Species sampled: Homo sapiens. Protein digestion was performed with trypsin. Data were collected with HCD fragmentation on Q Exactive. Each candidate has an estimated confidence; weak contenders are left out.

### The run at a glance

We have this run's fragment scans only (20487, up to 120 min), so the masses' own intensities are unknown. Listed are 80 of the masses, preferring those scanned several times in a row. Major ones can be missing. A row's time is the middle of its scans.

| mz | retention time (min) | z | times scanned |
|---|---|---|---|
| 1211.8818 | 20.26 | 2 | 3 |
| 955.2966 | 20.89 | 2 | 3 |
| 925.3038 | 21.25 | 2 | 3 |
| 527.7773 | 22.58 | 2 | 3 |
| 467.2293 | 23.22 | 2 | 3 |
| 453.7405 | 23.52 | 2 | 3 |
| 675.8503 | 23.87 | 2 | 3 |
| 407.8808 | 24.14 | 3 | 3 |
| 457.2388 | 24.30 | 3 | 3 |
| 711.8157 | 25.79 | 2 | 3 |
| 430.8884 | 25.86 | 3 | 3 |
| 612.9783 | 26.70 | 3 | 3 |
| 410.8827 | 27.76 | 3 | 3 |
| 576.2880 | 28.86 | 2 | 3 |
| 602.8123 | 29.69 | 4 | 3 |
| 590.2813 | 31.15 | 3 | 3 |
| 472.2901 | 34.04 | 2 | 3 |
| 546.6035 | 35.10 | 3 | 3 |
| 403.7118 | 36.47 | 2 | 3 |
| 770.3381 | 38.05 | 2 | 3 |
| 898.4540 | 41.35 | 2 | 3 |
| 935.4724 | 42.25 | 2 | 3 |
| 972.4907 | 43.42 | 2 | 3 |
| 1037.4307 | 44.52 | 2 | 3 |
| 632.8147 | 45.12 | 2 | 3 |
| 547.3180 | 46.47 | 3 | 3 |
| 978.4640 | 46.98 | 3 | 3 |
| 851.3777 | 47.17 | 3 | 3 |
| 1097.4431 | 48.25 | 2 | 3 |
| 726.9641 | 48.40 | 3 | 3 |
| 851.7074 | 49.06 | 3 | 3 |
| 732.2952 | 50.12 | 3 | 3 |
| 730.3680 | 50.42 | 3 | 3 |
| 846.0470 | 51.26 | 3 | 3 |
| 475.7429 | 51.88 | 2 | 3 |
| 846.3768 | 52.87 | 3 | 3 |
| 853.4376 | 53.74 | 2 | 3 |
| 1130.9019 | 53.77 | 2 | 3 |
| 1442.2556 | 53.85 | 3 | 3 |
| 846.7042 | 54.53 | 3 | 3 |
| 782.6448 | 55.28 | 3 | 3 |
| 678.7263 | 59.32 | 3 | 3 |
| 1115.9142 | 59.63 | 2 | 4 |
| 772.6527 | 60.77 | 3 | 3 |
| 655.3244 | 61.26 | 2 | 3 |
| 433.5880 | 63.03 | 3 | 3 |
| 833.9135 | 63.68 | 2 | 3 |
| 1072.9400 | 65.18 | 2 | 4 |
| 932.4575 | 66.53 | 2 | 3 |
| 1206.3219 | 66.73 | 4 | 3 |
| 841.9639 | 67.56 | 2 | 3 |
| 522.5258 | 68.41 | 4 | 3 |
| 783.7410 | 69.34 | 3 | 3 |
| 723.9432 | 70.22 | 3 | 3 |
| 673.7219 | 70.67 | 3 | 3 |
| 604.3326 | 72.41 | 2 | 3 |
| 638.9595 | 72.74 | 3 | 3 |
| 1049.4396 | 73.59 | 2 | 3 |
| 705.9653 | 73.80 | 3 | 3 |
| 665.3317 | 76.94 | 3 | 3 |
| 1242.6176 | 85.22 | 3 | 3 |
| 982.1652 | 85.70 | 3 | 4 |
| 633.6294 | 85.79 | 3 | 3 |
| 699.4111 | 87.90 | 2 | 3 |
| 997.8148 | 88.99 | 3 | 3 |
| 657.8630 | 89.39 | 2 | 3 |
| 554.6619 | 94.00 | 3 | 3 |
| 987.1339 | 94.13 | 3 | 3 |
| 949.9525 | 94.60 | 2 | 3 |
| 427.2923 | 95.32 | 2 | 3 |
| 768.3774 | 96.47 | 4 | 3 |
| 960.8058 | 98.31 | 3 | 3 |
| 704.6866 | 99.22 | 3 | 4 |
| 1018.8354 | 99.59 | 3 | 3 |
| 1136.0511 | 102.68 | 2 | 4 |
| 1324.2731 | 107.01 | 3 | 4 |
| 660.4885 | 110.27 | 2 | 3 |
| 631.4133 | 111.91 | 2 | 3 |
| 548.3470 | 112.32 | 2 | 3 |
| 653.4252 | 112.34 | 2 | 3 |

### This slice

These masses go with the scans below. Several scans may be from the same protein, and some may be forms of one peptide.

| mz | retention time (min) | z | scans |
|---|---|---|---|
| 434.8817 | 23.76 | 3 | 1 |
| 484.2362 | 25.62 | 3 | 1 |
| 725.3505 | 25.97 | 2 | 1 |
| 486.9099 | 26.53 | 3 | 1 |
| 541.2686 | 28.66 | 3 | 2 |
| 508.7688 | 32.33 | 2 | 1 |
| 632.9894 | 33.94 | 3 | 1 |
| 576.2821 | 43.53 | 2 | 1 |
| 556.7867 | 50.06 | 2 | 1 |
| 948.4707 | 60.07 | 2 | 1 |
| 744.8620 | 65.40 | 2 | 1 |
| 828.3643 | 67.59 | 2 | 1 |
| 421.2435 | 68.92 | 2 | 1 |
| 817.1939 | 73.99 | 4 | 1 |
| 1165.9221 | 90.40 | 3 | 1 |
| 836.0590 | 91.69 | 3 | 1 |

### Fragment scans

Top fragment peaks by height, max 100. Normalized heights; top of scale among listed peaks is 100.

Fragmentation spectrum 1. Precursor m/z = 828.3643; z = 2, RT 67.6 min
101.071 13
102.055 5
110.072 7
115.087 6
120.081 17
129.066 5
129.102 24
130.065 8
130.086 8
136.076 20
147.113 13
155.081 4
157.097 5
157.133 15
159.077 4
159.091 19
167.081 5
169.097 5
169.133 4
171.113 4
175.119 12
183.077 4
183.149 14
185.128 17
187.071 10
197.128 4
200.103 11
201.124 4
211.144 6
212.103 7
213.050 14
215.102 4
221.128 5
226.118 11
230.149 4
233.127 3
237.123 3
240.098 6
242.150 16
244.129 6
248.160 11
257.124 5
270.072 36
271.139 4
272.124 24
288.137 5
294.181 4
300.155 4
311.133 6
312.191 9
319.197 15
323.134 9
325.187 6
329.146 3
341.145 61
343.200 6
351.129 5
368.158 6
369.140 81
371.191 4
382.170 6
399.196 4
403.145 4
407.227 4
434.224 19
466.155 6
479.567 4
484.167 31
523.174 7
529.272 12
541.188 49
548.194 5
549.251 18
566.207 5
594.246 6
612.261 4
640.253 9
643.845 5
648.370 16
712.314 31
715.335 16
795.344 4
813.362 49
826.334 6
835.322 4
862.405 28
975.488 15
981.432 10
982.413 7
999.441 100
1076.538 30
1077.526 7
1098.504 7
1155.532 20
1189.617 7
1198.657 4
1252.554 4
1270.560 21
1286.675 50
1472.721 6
Leading candidate: DNGVDGVWTYDDATK - near certain, 98%
Protein: Immunoglobulin G-binding protein G (spg, P06654, Streptococcus sp.), a common contaminant
Annotation: y1-H2O 129.102, y1-NH3 130.086, Y immonium 136.076, y1 147.113, internal GV 157.097, internal DA-CO 159.077, W immonium 159.091, internal DA 187.071, b2-NH3 213.050, internal VD 215.102, y2-H2O 230.149, y2 248.160, b3-NH3 270.072, internal NGV 271.139, internal GVD 272.124, y3 319.197, internal GVDG 329.146, b4-H2O 368.158, b4-NH3 369.140, internal VDGV 371.191, internal DDAT 403.145, y4 434.224, b5-NH3 484.167, b6-NH3 541.188, y5 549.251, b7-NH3 640.253, y6 712.314, y7-H2O 795.344, y7 813.362, b8-NH3 826.334, y8-H2O 981.432, y8-NH3 982.413, y8 999.441, y9 1098.504, y10 1155.532, y11-H2O 1252.554, y11 1270.560

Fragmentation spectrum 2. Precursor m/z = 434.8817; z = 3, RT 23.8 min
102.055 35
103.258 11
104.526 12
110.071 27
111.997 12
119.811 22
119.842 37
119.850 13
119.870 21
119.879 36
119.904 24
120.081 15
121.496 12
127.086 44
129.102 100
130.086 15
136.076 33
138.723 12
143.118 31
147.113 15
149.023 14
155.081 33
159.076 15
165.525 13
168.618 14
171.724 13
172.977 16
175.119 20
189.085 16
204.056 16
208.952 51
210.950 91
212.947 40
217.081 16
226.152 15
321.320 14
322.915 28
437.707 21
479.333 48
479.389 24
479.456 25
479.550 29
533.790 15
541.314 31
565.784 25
Leading candidate: unidentified

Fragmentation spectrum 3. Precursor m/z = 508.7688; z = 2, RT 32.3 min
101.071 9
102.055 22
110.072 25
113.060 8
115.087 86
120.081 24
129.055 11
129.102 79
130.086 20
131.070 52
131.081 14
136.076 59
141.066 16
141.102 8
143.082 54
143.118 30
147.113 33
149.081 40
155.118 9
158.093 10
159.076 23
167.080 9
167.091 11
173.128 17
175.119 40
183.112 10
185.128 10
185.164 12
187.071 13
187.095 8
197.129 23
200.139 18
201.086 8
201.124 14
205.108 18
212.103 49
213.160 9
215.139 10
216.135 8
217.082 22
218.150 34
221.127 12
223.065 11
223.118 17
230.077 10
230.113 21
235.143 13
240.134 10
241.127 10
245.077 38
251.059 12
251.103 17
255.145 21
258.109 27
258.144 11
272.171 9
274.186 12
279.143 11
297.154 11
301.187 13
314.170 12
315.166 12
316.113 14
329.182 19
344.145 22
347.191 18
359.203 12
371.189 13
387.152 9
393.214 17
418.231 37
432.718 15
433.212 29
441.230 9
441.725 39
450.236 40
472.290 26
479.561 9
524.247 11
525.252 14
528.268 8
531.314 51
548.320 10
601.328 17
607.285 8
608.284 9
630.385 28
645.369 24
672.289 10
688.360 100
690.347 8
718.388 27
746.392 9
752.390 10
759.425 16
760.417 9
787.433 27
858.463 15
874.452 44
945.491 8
Leading candidate: AADEVLAEAK - near certain, 99%
Protein: Parafibromin (CDC73, Q6P1J9)
Annotation: E immonium 102.055, a2 115.087, y1-H2O 129.102, y1-NH3 130.086, b2 143.082, y1 147.113, y2-H2O 200.139, y2-NH3 201.124, y2 218.150, a3 230.113, b3 258.109, internal LAE 314.170, internal ADE 316.113, y3-H2O 329.182, internal DEV 344.145, y3 347.191, b4 387.152, y4 418.231, y5 531.314, y6 630.385, y7 759.425, y8 874.452, y9 945.491

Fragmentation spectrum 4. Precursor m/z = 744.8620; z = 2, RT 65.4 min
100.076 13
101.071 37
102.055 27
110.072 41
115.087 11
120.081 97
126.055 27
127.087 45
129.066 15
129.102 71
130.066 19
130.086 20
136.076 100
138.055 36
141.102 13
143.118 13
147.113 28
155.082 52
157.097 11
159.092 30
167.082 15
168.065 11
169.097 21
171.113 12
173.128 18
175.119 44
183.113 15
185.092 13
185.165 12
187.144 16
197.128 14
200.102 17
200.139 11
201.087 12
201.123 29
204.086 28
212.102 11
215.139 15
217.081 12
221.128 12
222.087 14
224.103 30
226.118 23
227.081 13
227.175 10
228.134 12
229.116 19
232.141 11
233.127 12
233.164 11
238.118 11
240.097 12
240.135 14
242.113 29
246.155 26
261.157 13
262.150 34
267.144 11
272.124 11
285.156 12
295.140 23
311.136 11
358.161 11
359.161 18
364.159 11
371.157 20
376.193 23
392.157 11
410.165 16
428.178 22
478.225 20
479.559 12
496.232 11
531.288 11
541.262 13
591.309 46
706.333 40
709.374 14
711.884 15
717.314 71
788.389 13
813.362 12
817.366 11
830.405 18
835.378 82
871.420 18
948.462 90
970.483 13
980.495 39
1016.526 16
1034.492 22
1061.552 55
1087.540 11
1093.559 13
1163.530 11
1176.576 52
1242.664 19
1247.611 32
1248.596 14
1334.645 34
Leading candidate: GPSADLLEDLSESR - near certain, 99%
Protein: Transcription factor GATA-6 (GATA6, Q92908)
Annotation: E immonium 102.055, a2 127.087, b2 155.082, y1 175.119, b3-H2O 224.103, b3 242.113, y2 262.150, b4-H2O 295.140, internal LED 358.161, internal PSAD 371.157, b5-H2O 410.165, b5 428.178, y4 478.225, b6 541.262, y5 591.309, y6 706.333, y7-H2O 817.366, y7 835.378, y8 948.462, y9 1061.552, y10 1176.576, y11 1247.611, y12 1334.645

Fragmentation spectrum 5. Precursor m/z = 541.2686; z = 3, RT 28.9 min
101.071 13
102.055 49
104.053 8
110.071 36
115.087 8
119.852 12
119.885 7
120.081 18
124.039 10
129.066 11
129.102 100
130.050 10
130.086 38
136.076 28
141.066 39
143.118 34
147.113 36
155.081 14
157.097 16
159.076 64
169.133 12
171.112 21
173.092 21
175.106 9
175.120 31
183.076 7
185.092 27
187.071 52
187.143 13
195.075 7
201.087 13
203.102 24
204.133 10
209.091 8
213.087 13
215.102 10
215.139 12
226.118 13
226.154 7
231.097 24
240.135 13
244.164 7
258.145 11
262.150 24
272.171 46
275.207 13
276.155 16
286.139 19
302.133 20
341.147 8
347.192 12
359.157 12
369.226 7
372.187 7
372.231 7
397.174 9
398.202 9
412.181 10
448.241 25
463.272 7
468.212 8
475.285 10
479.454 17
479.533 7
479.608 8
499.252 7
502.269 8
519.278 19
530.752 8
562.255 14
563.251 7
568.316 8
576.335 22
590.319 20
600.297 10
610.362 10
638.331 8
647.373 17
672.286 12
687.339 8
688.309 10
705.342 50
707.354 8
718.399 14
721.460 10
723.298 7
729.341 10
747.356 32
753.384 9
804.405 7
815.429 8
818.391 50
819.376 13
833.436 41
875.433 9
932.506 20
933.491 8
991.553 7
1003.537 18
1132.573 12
Leading candidate: KGETTTEAVDAATAEK - near certain, 99%
Protein: Immunoglobulin G-binding protein G (spg, P06654, Streptococcus sp.), a common contaminant
Annotation: E immonium 102.055, y1-H2O 129.102, y1-NH3 130.086, y1 147.113, y2-H2O 258.145, y2 276.155, internal AVD 286.139, internal TEA 302.133, y3 347.192, internal DAAT 359.157, b4-H2O 398.202, y4 448.241, b5-H2O 499.252, y5 519.278, y6 590.319, b6-H2O 600.297, y7-H2O 687.339, y7-NH3 688.309, y7 705.342, b7-H2O 729.341, b7 747.356, y8 804.405, b8 818.391, y9 875.433

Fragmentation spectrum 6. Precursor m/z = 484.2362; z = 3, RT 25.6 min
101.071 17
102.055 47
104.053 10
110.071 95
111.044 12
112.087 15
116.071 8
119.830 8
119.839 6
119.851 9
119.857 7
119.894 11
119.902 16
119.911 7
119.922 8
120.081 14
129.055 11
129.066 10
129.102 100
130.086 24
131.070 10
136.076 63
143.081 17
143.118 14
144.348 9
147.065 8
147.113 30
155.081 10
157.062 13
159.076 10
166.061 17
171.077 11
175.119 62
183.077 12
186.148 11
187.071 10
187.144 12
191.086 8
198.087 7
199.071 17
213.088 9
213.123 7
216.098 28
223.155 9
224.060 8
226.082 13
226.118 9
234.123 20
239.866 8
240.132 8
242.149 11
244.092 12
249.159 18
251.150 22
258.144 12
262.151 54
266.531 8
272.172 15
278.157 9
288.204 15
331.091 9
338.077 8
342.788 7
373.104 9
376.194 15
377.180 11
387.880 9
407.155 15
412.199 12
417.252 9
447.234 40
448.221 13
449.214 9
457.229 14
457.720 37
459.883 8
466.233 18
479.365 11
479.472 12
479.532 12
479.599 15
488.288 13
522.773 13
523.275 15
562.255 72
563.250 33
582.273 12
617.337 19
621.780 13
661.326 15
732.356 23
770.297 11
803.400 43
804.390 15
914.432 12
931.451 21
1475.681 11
Leading candidate: NEYLQADEANKR - near certain, 99%
Protein: E3 ubiquitin-protein ligase RNF14 (RNF14, Q9UBS8)
Annotation: Q immonium 101.071, E immonium 102.055, R-NH3 immonium 112.087, Y immonium 136.076, y1 175.119, a2 216.098, b2-H2O 226.082, b2 244.092, b3 407.155, y3 417.252, y8-H2O^2+ 457.229, y8-NH3^2+ 457.720, y8^2+ 466.233, y4 488.288, y9^2+ 522.773, y9^2+ isotope 523.275, y5 617.337, y6 732.356, y7 803.400, y8-NH3 914.432, y8 931.451

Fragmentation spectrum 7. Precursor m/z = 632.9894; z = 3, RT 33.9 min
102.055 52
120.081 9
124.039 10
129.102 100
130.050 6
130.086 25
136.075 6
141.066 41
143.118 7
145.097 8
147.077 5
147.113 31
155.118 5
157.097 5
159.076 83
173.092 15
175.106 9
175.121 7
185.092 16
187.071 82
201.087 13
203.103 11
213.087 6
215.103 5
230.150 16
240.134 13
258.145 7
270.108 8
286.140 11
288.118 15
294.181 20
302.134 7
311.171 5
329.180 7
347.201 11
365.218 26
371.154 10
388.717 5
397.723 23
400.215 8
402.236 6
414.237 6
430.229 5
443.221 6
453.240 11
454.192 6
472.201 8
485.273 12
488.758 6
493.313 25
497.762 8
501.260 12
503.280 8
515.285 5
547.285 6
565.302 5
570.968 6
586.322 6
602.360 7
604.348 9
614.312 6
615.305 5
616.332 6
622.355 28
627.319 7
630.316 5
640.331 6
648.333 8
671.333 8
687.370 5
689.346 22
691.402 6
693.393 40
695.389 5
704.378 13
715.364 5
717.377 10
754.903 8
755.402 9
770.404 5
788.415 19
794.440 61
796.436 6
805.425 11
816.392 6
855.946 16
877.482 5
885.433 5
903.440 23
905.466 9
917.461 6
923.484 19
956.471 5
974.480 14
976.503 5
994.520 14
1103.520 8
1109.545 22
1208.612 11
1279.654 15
Leading candidate: GETTTKAVDAETAEKAFK - near certain, 99%
Protein: Immunoglobulin G-binding protein G (spg, P06654, Streptococcus sp.), a common contaminant
Annotation: E immonium 102.055, F immonium 120.081, y1-H2O 129.102, y1-NH3 130.086, internal TA-CO 145.097, y1 147.113, a2 159.076, internal TA 173.092, internal TT-CO 175.106, internal TT-H2O 185.092, b2 187.071, internal AE 201.087, internal TT 203.103, internal VD 215.103, internal TK 230.150, internal EK-H2O 240.134, internal EK 258.145, b3-H2O 270.108, internal AVD 286.140, b3 288.118, y2 294.181, internal AET 302.134, internal AEK-H2O 311.171, internal AEK 329.180, y6^2+ 347.201, y3 365.218, b4-H2O 371.154, y7-H2O^2+ 388.717, y7^2+ 397.723, internal TTKA 402.236, internal KAVD 414.237, internal TAEK 430.229, b9-H2O^2+ 443.221, y8-H2O^2+ 453.240, b5-H2O 472.201, y9-H2O^2+ 488.758, y4 493.313, y9^2+ 497.762, y16^3+ 570.968, y5-H2O 604.348, y5 622.355, precursor-NH3^3+ 627.319, y12^2+ 640.331, b7-H2O 671.333, b7 689.346, y6 693.393, y13^2+ 704.378, y14^2+ 754.903, y14^2+ isotope 755.402, b8-H2O 770.404, b8 788.415, y7 794.440, y15^2+ 805.425, y16^2+ 855.946, b9-H2O 885.433, b9 903.440, y8-H2O 905.466, y8 923.484, b10-H2O 956.471, b10 974.480, y9-H2O 976.503, y9 994.520, b11 1103.520, y10 1109.545, y11 1208.612, y12 1279.654

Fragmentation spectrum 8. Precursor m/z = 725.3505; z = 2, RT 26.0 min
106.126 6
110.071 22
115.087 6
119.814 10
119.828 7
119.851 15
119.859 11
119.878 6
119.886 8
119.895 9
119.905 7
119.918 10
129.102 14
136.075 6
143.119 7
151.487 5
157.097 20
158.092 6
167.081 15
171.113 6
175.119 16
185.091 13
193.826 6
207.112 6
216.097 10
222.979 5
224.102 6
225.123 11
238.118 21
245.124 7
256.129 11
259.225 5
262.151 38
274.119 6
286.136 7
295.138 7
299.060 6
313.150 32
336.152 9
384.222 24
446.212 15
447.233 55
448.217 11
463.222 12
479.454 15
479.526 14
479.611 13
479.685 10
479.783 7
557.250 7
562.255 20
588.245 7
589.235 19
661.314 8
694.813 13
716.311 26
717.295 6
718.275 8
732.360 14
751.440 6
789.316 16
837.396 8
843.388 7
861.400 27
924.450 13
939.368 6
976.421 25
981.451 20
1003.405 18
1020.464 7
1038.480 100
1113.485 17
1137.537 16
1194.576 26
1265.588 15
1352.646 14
Leading candidate: PSAGVGGSSSSLGSGSR - near certain, 99%
Protein: E3 ubiquitin-protein ligase COP1 (COP1, Q8NHY2)
Annotation: internal LG-CO 143.119, a2 157.097, y1-NH3 158.092, b2-H2O 167.081, internal LG 171.113, y1 175.119, b2 185.091, internal SAG 216.097, b3-H2O 238.118, y2-NH3 245.124, b3 256.129, y2 262.151, b4-H2O 295.138, b4 313.150, y5 463.222, y8-H2O 732.360, y9 837.396, y10 924.450, y11 981.451, y12-H2O 1020.464, y12 1038.480, y13 1137.537, y14 1194.576, y15 1265.588, y16 1352.646

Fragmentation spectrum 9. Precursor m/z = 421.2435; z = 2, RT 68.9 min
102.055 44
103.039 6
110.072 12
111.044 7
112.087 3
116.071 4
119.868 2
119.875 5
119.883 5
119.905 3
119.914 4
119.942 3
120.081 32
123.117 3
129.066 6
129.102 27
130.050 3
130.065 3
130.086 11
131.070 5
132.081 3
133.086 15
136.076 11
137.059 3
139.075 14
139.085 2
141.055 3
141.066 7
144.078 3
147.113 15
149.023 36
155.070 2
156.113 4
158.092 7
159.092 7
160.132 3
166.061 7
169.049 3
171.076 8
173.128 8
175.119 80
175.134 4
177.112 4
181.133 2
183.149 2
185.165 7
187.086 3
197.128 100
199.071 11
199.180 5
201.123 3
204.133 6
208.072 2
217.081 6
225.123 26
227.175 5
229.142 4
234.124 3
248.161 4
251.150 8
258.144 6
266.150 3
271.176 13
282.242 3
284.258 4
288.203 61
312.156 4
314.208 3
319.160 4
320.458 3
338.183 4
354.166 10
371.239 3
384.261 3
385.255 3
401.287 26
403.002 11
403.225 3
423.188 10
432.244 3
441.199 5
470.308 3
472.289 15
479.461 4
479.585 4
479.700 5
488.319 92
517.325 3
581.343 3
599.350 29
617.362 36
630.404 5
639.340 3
Leading candidate: [-17.0265]-QLESLIR - near certain, 99%
Protein: DNA replication licensing factor MCM4 (MCM4, P33991) (or a close relative)
Annotation: E immonium 102.055, R-NH3 immonium 112.087, y1-NH3 158.092, internal SL-CO 173.128, y1 175.119, a2 197.128, internal ES-H2O 199.071, internal LI-CO 199.180, internal SL 201.123, internal ES 217.081, b2 225.123, internal LI 227.175, y2-NH3 271.176, y2 288.203, internal SLI 314.208, b3 354.166, y3-NH3 384.261, y3 401.287, b4-H2O 423.188, b4 441.199, y4-H2O 470.308, y4 488.319, y5-H2O 599.350, y5 617.362

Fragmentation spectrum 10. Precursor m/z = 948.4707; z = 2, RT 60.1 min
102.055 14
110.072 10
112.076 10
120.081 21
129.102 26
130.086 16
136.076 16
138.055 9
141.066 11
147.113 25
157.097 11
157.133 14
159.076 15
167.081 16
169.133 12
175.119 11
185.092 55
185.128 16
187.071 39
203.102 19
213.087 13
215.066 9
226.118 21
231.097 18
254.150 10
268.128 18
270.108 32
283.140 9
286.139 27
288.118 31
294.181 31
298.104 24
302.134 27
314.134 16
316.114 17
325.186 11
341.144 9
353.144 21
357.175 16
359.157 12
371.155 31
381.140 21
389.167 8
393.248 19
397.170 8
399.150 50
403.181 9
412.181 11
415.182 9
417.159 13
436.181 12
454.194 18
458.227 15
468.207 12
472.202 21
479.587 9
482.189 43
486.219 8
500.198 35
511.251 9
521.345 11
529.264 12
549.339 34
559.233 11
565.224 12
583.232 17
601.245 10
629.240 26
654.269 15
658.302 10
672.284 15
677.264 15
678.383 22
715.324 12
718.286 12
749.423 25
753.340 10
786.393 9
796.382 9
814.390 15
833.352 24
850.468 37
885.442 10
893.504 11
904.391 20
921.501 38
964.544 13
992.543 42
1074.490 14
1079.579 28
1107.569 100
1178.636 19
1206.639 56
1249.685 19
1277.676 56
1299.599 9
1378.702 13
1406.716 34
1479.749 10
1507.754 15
Leading candidate: GETTTEAVDAATAEK[+27.9949]VFK - very likely, 90%
Protein: Immunoglobulin G-binding protein G (spg, P06654, Streptococcus sp.), a common contaminant
Annotation: E immonium 102.055, F immonium 120.081, y1-H2O 129.102, y1-NH3 130.086, y1 147.113, a2 159.076, internal TT-H2O 185.092, b2 187.071, internal TT 203.102, internal ET-H2O 213.087, internal ET 231.097, internal EK[+27.9949]-H2O 268.128, b3-H2O 270.108, internal EK[+27.9949] 286.139, b3 288.118, y2 294.181, internal TEA 302.134, internal AEK[+27.9949] 357.175, internal DAAT 359.157, b4-H2O 371.155, b4 389.167, y3 393.248, internal TTEA 403.181, internal EAVD 415.182, internal TAEK[+27.9949] 458.227, b5-H2O 472.202, y4 549.339, b6-H2O 601.245, b7-H2O 672.284, y5 678.383, y6 749.423, y7 850.468, b9 904.391, y8 921.501, y9 992.543, y10 1107.569, y11 1206.639, y12 1277.676, y13 1406.716, y14 1507.754

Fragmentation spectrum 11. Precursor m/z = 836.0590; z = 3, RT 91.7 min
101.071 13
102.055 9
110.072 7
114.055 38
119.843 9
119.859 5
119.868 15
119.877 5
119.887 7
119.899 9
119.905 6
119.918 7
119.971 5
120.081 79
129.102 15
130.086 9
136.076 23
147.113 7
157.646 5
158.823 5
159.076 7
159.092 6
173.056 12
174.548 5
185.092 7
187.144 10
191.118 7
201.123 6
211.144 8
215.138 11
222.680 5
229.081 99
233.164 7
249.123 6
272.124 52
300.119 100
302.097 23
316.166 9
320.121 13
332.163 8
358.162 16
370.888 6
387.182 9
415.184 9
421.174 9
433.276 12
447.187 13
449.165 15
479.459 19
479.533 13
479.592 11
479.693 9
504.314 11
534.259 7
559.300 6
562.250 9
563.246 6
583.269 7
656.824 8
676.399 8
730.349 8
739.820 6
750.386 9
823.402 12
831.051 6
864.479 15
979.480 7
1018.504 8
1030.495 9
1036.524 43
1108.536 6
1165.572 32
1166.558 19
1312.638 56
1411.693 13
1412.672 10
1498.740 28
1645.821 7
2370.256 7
Leading candidate: [+42.0106]-ADAFGDELFSVFEGDSTTAAGTKK - near certain, 99%
Protein: Exosome RNA helicase MTR4 (MTREX, P42285)
Annotation: E immonium 102.055, b1 114.055, F immonium 120.081, y1-H2O 129.102, y1-NH3 130.086, y1 147.113, internal GT 159.076, internal GD 173.056, b2 229.081, a3 272.124, b3 300.119, internal GDE 302.097, internal FGD 320.121, internal DEL 358.162, internal GDEL 415.184, y4 433.276, b4 447.187, internal FGDE 449.165, y5 504.314, y13^2+ 656.824, y7 676.399, y16^2+ 823.402, y9 864.479, y20^2+ 1030.495, y11 1036.524, y12 1165.572, y13 1312.638, y14 1411.693, y15 1498.740, y16 1645.821

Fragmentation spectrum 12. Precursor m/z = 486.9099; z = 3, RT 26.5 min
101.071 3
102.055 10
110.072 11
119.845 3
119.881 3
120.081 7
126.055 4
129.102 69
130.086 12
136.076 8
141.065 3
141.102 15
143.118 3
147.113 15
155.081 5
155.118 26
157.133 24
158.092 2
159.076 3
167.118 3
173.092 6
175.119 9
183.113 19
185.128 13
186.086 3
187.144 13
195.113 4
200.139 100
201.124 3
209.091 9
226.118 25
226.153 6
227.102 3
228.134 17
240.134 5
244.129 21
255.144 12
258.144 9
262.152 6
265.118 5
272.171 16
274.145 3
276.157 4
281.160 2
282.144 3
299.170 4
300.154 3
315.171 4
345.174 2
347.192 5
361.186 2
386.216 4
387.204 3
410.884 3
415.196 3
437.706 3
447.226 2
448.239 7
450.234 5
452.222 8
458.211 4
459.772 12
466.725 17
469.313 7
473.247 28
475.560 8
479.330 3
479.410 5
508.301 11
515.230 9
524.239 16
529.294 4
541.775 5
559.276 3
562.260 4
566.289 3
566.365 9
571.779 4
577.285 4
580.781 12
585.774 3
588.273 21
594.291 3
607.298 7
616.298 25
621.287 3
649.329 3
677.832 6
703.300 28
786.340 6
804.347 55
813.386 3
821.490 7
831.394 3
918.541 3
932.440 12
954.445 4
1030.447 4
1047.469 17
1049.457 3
Leading candidate: NIALDKTDDSNPR - near certain, 99%
Protein: WD repeat-containing protein 70 (WDR70, Q9NW82)
Annotation: internal IA-CO 157.133, y1-NH3 158.092, y1 175.119, internal IA 185.128, a2 200.139, b2 228.134, internal DK 244.129, y2-NH3 255.144, y2 272.171, b3-H2O 281.160, b3-NH3 282.144, b3 299.170, internal ALD 300.154, internal DKT 345.174, y3 386.216, y8-NH3^2+ 458.211, y8^2+ 466.725, y4 473.247, y9-H2O^2+ 515.230, y9^2+ 524.239, y10-H2O^2+ 571.779, y10^2+ 580.781, y5 588.273, y11-H2O^2+ 607.298, y11^2+ 616.298, y6 703.300, y7-H2O 786.340, y7 804.347, y8 932.440, y9-NH3 1030.447, y9 1047.469

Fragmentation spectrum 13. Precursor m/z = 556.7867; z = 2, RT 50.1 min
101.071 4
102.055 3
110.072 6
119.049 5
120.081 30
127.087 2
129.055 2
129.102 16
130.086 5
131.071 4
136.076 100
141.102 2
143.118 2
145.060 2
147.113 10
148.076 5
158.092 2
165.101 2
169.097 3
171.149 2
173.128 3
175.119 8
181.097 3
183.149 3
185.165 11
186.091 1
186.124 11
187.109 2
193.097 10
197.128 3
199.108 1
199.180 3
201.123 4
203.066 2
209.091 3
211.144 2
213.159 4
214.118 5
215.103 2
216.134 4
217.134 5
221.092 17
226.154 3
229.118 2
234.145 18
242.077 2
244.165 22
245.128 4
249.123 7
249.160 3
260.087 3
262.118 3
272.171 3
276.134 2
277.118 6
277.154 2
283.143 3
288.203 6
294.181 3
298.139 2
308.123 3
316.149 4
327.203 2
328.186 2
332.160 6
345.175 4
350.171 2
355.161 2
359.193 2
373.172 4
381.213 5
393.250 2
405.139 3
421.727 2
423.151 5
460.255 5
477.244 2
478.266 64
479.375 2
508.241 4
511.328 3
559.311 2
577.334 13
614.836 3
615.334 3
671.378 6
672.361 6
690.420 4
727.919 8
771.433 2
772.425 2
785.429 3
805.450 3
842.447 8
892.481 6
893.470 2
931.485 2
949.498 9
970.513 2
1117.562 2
Leading candidate: YGSDIVPFSK - near certain, 99%
Protein: X-ray repair cross-complementing protein 5 (XRCC5, P13010)
Annotation: F immonium 120.081, y1-H2O 129.102, y1-NH3 130.086, Y immonium 136.076, internal GS 145.060, y1 147.113, internal IV-CO 185.165, a2 193.097, internal VP 197.128, internal DI-CO 201.123, internal SD 203.066, internal IV 213.159, y2-H2O 216.134, internal PF-CO 217.134, b2 221.092, internal DI 229.118, y2 234.145, internal GSD-H2O 242.077, internal PF 245.128, internal GSD 260.087, internal SDI-H2O 298.139, b3 308.123, internal SDI 316.149, internal DIV 328.186, internal PFS 332.160, internal GSDI 373.172, y3 381.213, b4-H2O 405.139, b4 423.151, y4-H2O 460.255, y4 478.266, y5 577.334, y6 690.420, y7 805.450, y8 892.481, y9-H2O 931.485, y9 949.498

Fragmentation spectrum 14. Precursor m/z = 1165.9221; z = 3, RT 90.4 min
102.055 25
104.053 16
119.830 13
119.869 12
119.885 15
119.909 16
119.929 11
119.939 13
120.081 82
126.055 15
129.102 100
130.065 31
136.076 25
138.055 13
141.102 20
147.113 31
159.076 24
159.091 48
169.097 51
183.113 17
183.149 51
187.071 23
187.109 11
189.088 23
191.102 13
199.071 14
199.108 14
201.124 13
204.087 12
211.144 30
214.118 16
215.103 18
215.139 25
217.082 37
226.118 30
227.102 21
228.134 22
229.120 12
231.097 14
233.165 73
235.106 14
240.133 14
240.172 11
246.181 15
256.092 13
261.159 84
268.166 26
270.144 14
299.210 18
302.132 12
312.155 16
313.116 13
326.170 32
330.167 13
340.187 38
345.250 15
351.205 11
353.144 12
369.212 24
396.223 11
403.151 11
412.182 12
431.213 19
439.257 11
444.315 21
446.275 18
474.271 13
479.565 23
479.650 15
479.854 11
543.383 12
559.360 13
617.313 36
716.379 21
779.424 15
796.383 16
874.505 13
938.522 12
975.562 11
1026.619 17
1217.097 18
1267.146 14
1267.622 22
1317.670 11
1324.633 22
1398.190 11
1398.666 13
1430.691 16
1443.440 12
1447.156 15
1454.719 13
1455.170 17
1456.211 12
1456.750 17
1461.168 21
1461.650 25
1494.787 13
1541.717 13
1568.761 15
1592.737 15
Leading candidate: LFVGGLNFNTDEQ[+0.9840]ALEDHFSSFGPISEVVVVK - toss-up, 55%; alternatively LFVGGLNFN[+0.9840]TDEQALEDHFSSFGPISEVVVVK - long shot, 20%; alternatively another sequence or form - long shot, 25%
Same sequence; the site is what is uncertain.
Protein: RNA-binding protein 3 (RBM3, P98179), if the peptide is right
Annotation, taking the likeliest candidate: E immonium 102.055, F immonium 120.081, y1-H2O 129.102, y1 147.113, internal VGG 214.118, internal GGL 228.134, a2 233.165, y2 246.181, b2 261.159, internal GPI 268.166, internal ISE-H2O 312.155, internal ISE 330.167, y3 345.250, y4 444.315, a5 446.275, b5 474.271, y5 543.383, y10 1026.619, y22^2+ 1217.097, y23^2+ 1267.622, y24^2+ 1324.633, y25^2+ 1398.190, y29^2+ 1568.761

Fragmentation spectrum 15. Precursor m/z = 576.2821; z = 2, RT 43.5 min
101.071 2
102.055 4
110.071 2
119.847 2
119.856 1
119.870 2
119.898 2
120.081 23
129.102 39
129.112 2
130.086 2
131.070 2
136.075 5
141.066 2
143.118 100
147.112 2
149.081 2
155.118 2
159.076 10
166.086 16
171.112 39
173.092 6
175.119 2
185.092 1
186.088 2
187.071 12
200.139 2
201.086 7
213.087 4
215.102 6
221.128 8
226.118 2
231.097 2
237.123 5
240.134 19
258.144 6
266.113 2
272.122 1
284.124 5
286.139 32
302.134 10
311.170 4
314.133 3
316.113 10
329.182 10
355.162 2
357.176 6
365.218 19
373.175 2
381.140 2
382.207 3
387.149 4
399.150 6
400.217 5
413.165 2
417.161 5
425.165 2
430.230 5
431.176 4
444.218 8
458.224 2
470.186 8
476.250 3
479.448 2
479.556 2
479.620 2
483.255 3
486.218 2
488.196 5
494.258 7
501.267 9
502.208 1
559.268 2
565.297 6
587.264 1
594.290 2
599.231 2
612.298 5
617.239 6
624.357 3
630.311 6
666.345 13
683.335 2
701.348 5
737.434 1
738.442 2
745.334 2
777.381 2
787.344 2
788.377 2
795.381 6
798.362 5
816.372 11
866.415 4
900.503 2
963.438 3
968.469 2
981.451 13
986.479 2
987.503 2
Leading candidate: AVDAETAEKAF - near certain, 99%
Protein: Immunoglobulin G-binding protein G (spg, P06654, Streptococcus sp.), a common contaminant
Annotation: E immonium 102.055, F immonium 120.081, a2 143.118, internal DA-CO 159.076, y1 166.086, b2 171.112, internal TA 173.092, internal DA 187.071, internal KA 200.139, internal AE 201.086, internal ET-H2O 213.087, internal VD 215.102, internal ET 231.097, y2 237.123, a3 258.144, internal AET-H2O 284.124, b3 286.139, internal AET 302.134, internal DAE 316.113, a4 329.182, b4 357.176, y3 365.218, internal AEKA 400.217, internal DAET 417.161, internal TAEK 430.230, internal ETAE 431.176, b9^2+ 458.224, y4-H2O 476.250, b5 486.218, y4 494.258, a6 559.268, y5 565.297, b6 587.264, y6 666.345, y7-H2O 777.381, b8 787.344, y7 795.381, y9-H2O 963.438, b10-H2O 968.469, y9 981.451, b10 986.479

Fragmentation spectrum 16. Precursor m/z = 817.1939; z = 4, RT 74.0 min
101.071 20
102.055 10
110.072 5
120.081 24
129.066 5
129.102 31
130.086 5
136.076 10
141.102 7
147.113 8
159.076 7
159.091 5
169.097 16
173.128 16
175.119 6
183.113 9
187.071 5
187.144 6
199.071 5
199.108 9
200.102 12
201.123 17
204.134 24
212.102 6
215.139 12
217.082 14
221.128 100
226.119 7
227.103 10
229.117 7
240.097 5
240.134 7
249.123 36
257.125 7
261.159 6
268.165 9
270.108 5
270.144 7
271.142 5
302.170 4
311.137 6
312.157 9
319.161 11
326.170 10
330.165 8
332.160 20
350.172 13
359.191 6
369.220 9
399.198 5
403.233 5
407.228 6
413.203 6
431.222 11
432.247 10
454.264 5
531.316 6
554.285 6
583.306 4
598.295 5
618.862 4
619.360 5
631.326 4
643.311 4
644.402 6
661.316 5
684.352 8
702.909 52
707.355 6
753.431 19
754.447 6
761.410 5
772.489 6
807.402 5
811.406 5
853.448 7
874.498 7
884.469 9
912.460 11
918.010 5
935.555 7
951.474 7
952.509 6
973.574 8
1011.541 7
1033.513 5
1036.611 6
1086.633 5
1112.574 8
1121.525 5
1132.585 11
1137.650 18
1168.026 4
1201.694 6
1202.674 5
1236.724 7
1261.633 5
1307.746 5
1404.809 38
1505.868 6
Leading candidate: TFTVTEKPEVIDASELTPAVTTYKLVIN[+0.9840]GK - near certain, 99%
Protein: Immunoglobulin G-binding protein G (spg, P06654, Streptococcus sp.), a common contaminant
Annotation: E immonium 102.055, F immonium 120.081, y1-H2O 129.102, y1-NH3 130.086, Y immonium 136.076, internal PA-CO 141.102, y1 147.113, internal AS 159.076, internal PA 169.097, internal TV-CO 173.128, internal TV-H2O 183.113, internal DA 187.071, internal LT-CO 187.144, internal SE-H2O 199.071, internal TP 199.108, internal TV 201.123, y2 204.134, internal LT 215.139, internal SE 217.082, a2 221.128, internal PE 227.103, internal EV 229.117, b2 249.123, internal PAV 268.165, internal TPA 270.144, internal TVT 302.170, internal VTE-H2O 312.157, y3 319.161, internal PEV 326.170, internal VTE 330.165, b3-H2O 332.160, b3 350.172, internal TEK 359.191, y4 432.247, internal KPEV 454.264, y5 531.316, internal PEVID 554.285, y11^2+ 618.862, y11^2+ isotope 619.360, y6 644.402, b6-H2O 661.316, y13^2+ 702.909, y14^2+ 753.431, y7 772.489, y16^2+ 874.498, y17^2+ 918.010, y8 935.555, b9 1033.513, y9 1036.611, b10 1132.585, y10 1137.650, y11 1236.724, y12 1307.746, y13 1404.809, y14 1505.868

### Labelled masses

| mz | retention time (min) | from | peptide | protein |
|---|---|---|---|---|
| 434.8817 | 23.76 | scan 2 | not assigned | - |
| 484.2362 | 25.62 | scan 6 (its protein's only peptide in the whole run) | NEYLQADEANKR | RNF14 (rests on one peptide) |
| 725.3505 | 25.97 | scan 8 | PSAGVGGSSSSLGSGSR | COP1 |
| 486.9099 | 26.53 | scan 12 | NIALDKTDDSNPR | WDR70 |
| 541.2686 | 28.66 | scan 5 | KGETTTEAVDAATAEK | spg of Streptococcus sp., a contaminant |
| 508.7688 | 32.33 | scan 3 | AADEVLAEAK | CDC73 |
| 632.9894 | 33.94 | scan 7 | GETTTKAVDAETAEKAFK | spg of Streptococcus sp., a contaminant |
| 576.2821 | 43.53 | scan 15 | AVDAETAEKAF | spg of Streptococcus sp., a contaminant |
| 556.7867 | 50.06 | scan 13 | YGSDIVPFSK | XRCC5 |
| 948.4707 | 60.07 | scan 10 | GETTTEAVDAATAEK[+27.9949]VFK | spg of Streptococcus sp., a contaminant |
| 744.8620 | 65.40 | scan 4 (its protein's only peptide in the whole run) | GPSADLLEDLSESR | GATA6 (rests on one peptide) |
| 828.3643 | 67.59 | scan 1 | DNGVDGVWTYDDATK | spg of Streptococcus sp., a contaminant |
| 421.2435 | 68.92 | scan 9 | [-17.0265]-QLESLIR | MCM4 (or a close relative) |
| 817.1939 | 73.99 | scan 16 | TFTVTEKPEVIDASELTPAVTTYKLVIN[+0.9840]GK | spg of Streptococcus sp., a contaminant |
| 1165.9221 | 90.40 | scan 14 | LFVGGLNFNTDEQ[+0.9840]ALEDHFSSFGPISEVVVVK (uncertain) | RBM3, if the peptide is right |
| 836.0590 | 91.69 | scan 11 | [+42.0106]-ADAFGDELFSVFEGDSTTAAGTKK | MTREX |

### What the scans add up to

- Scans 1, 5, 7, 10, 15 and 16: 6 peptides of Immunoglobulin G-binding protein G (spg, P06654, Streptococcus sp.), a common contaminant. These scans cover residues 239-257, 277-306, 310-327 and 332-346 of its 448 residues.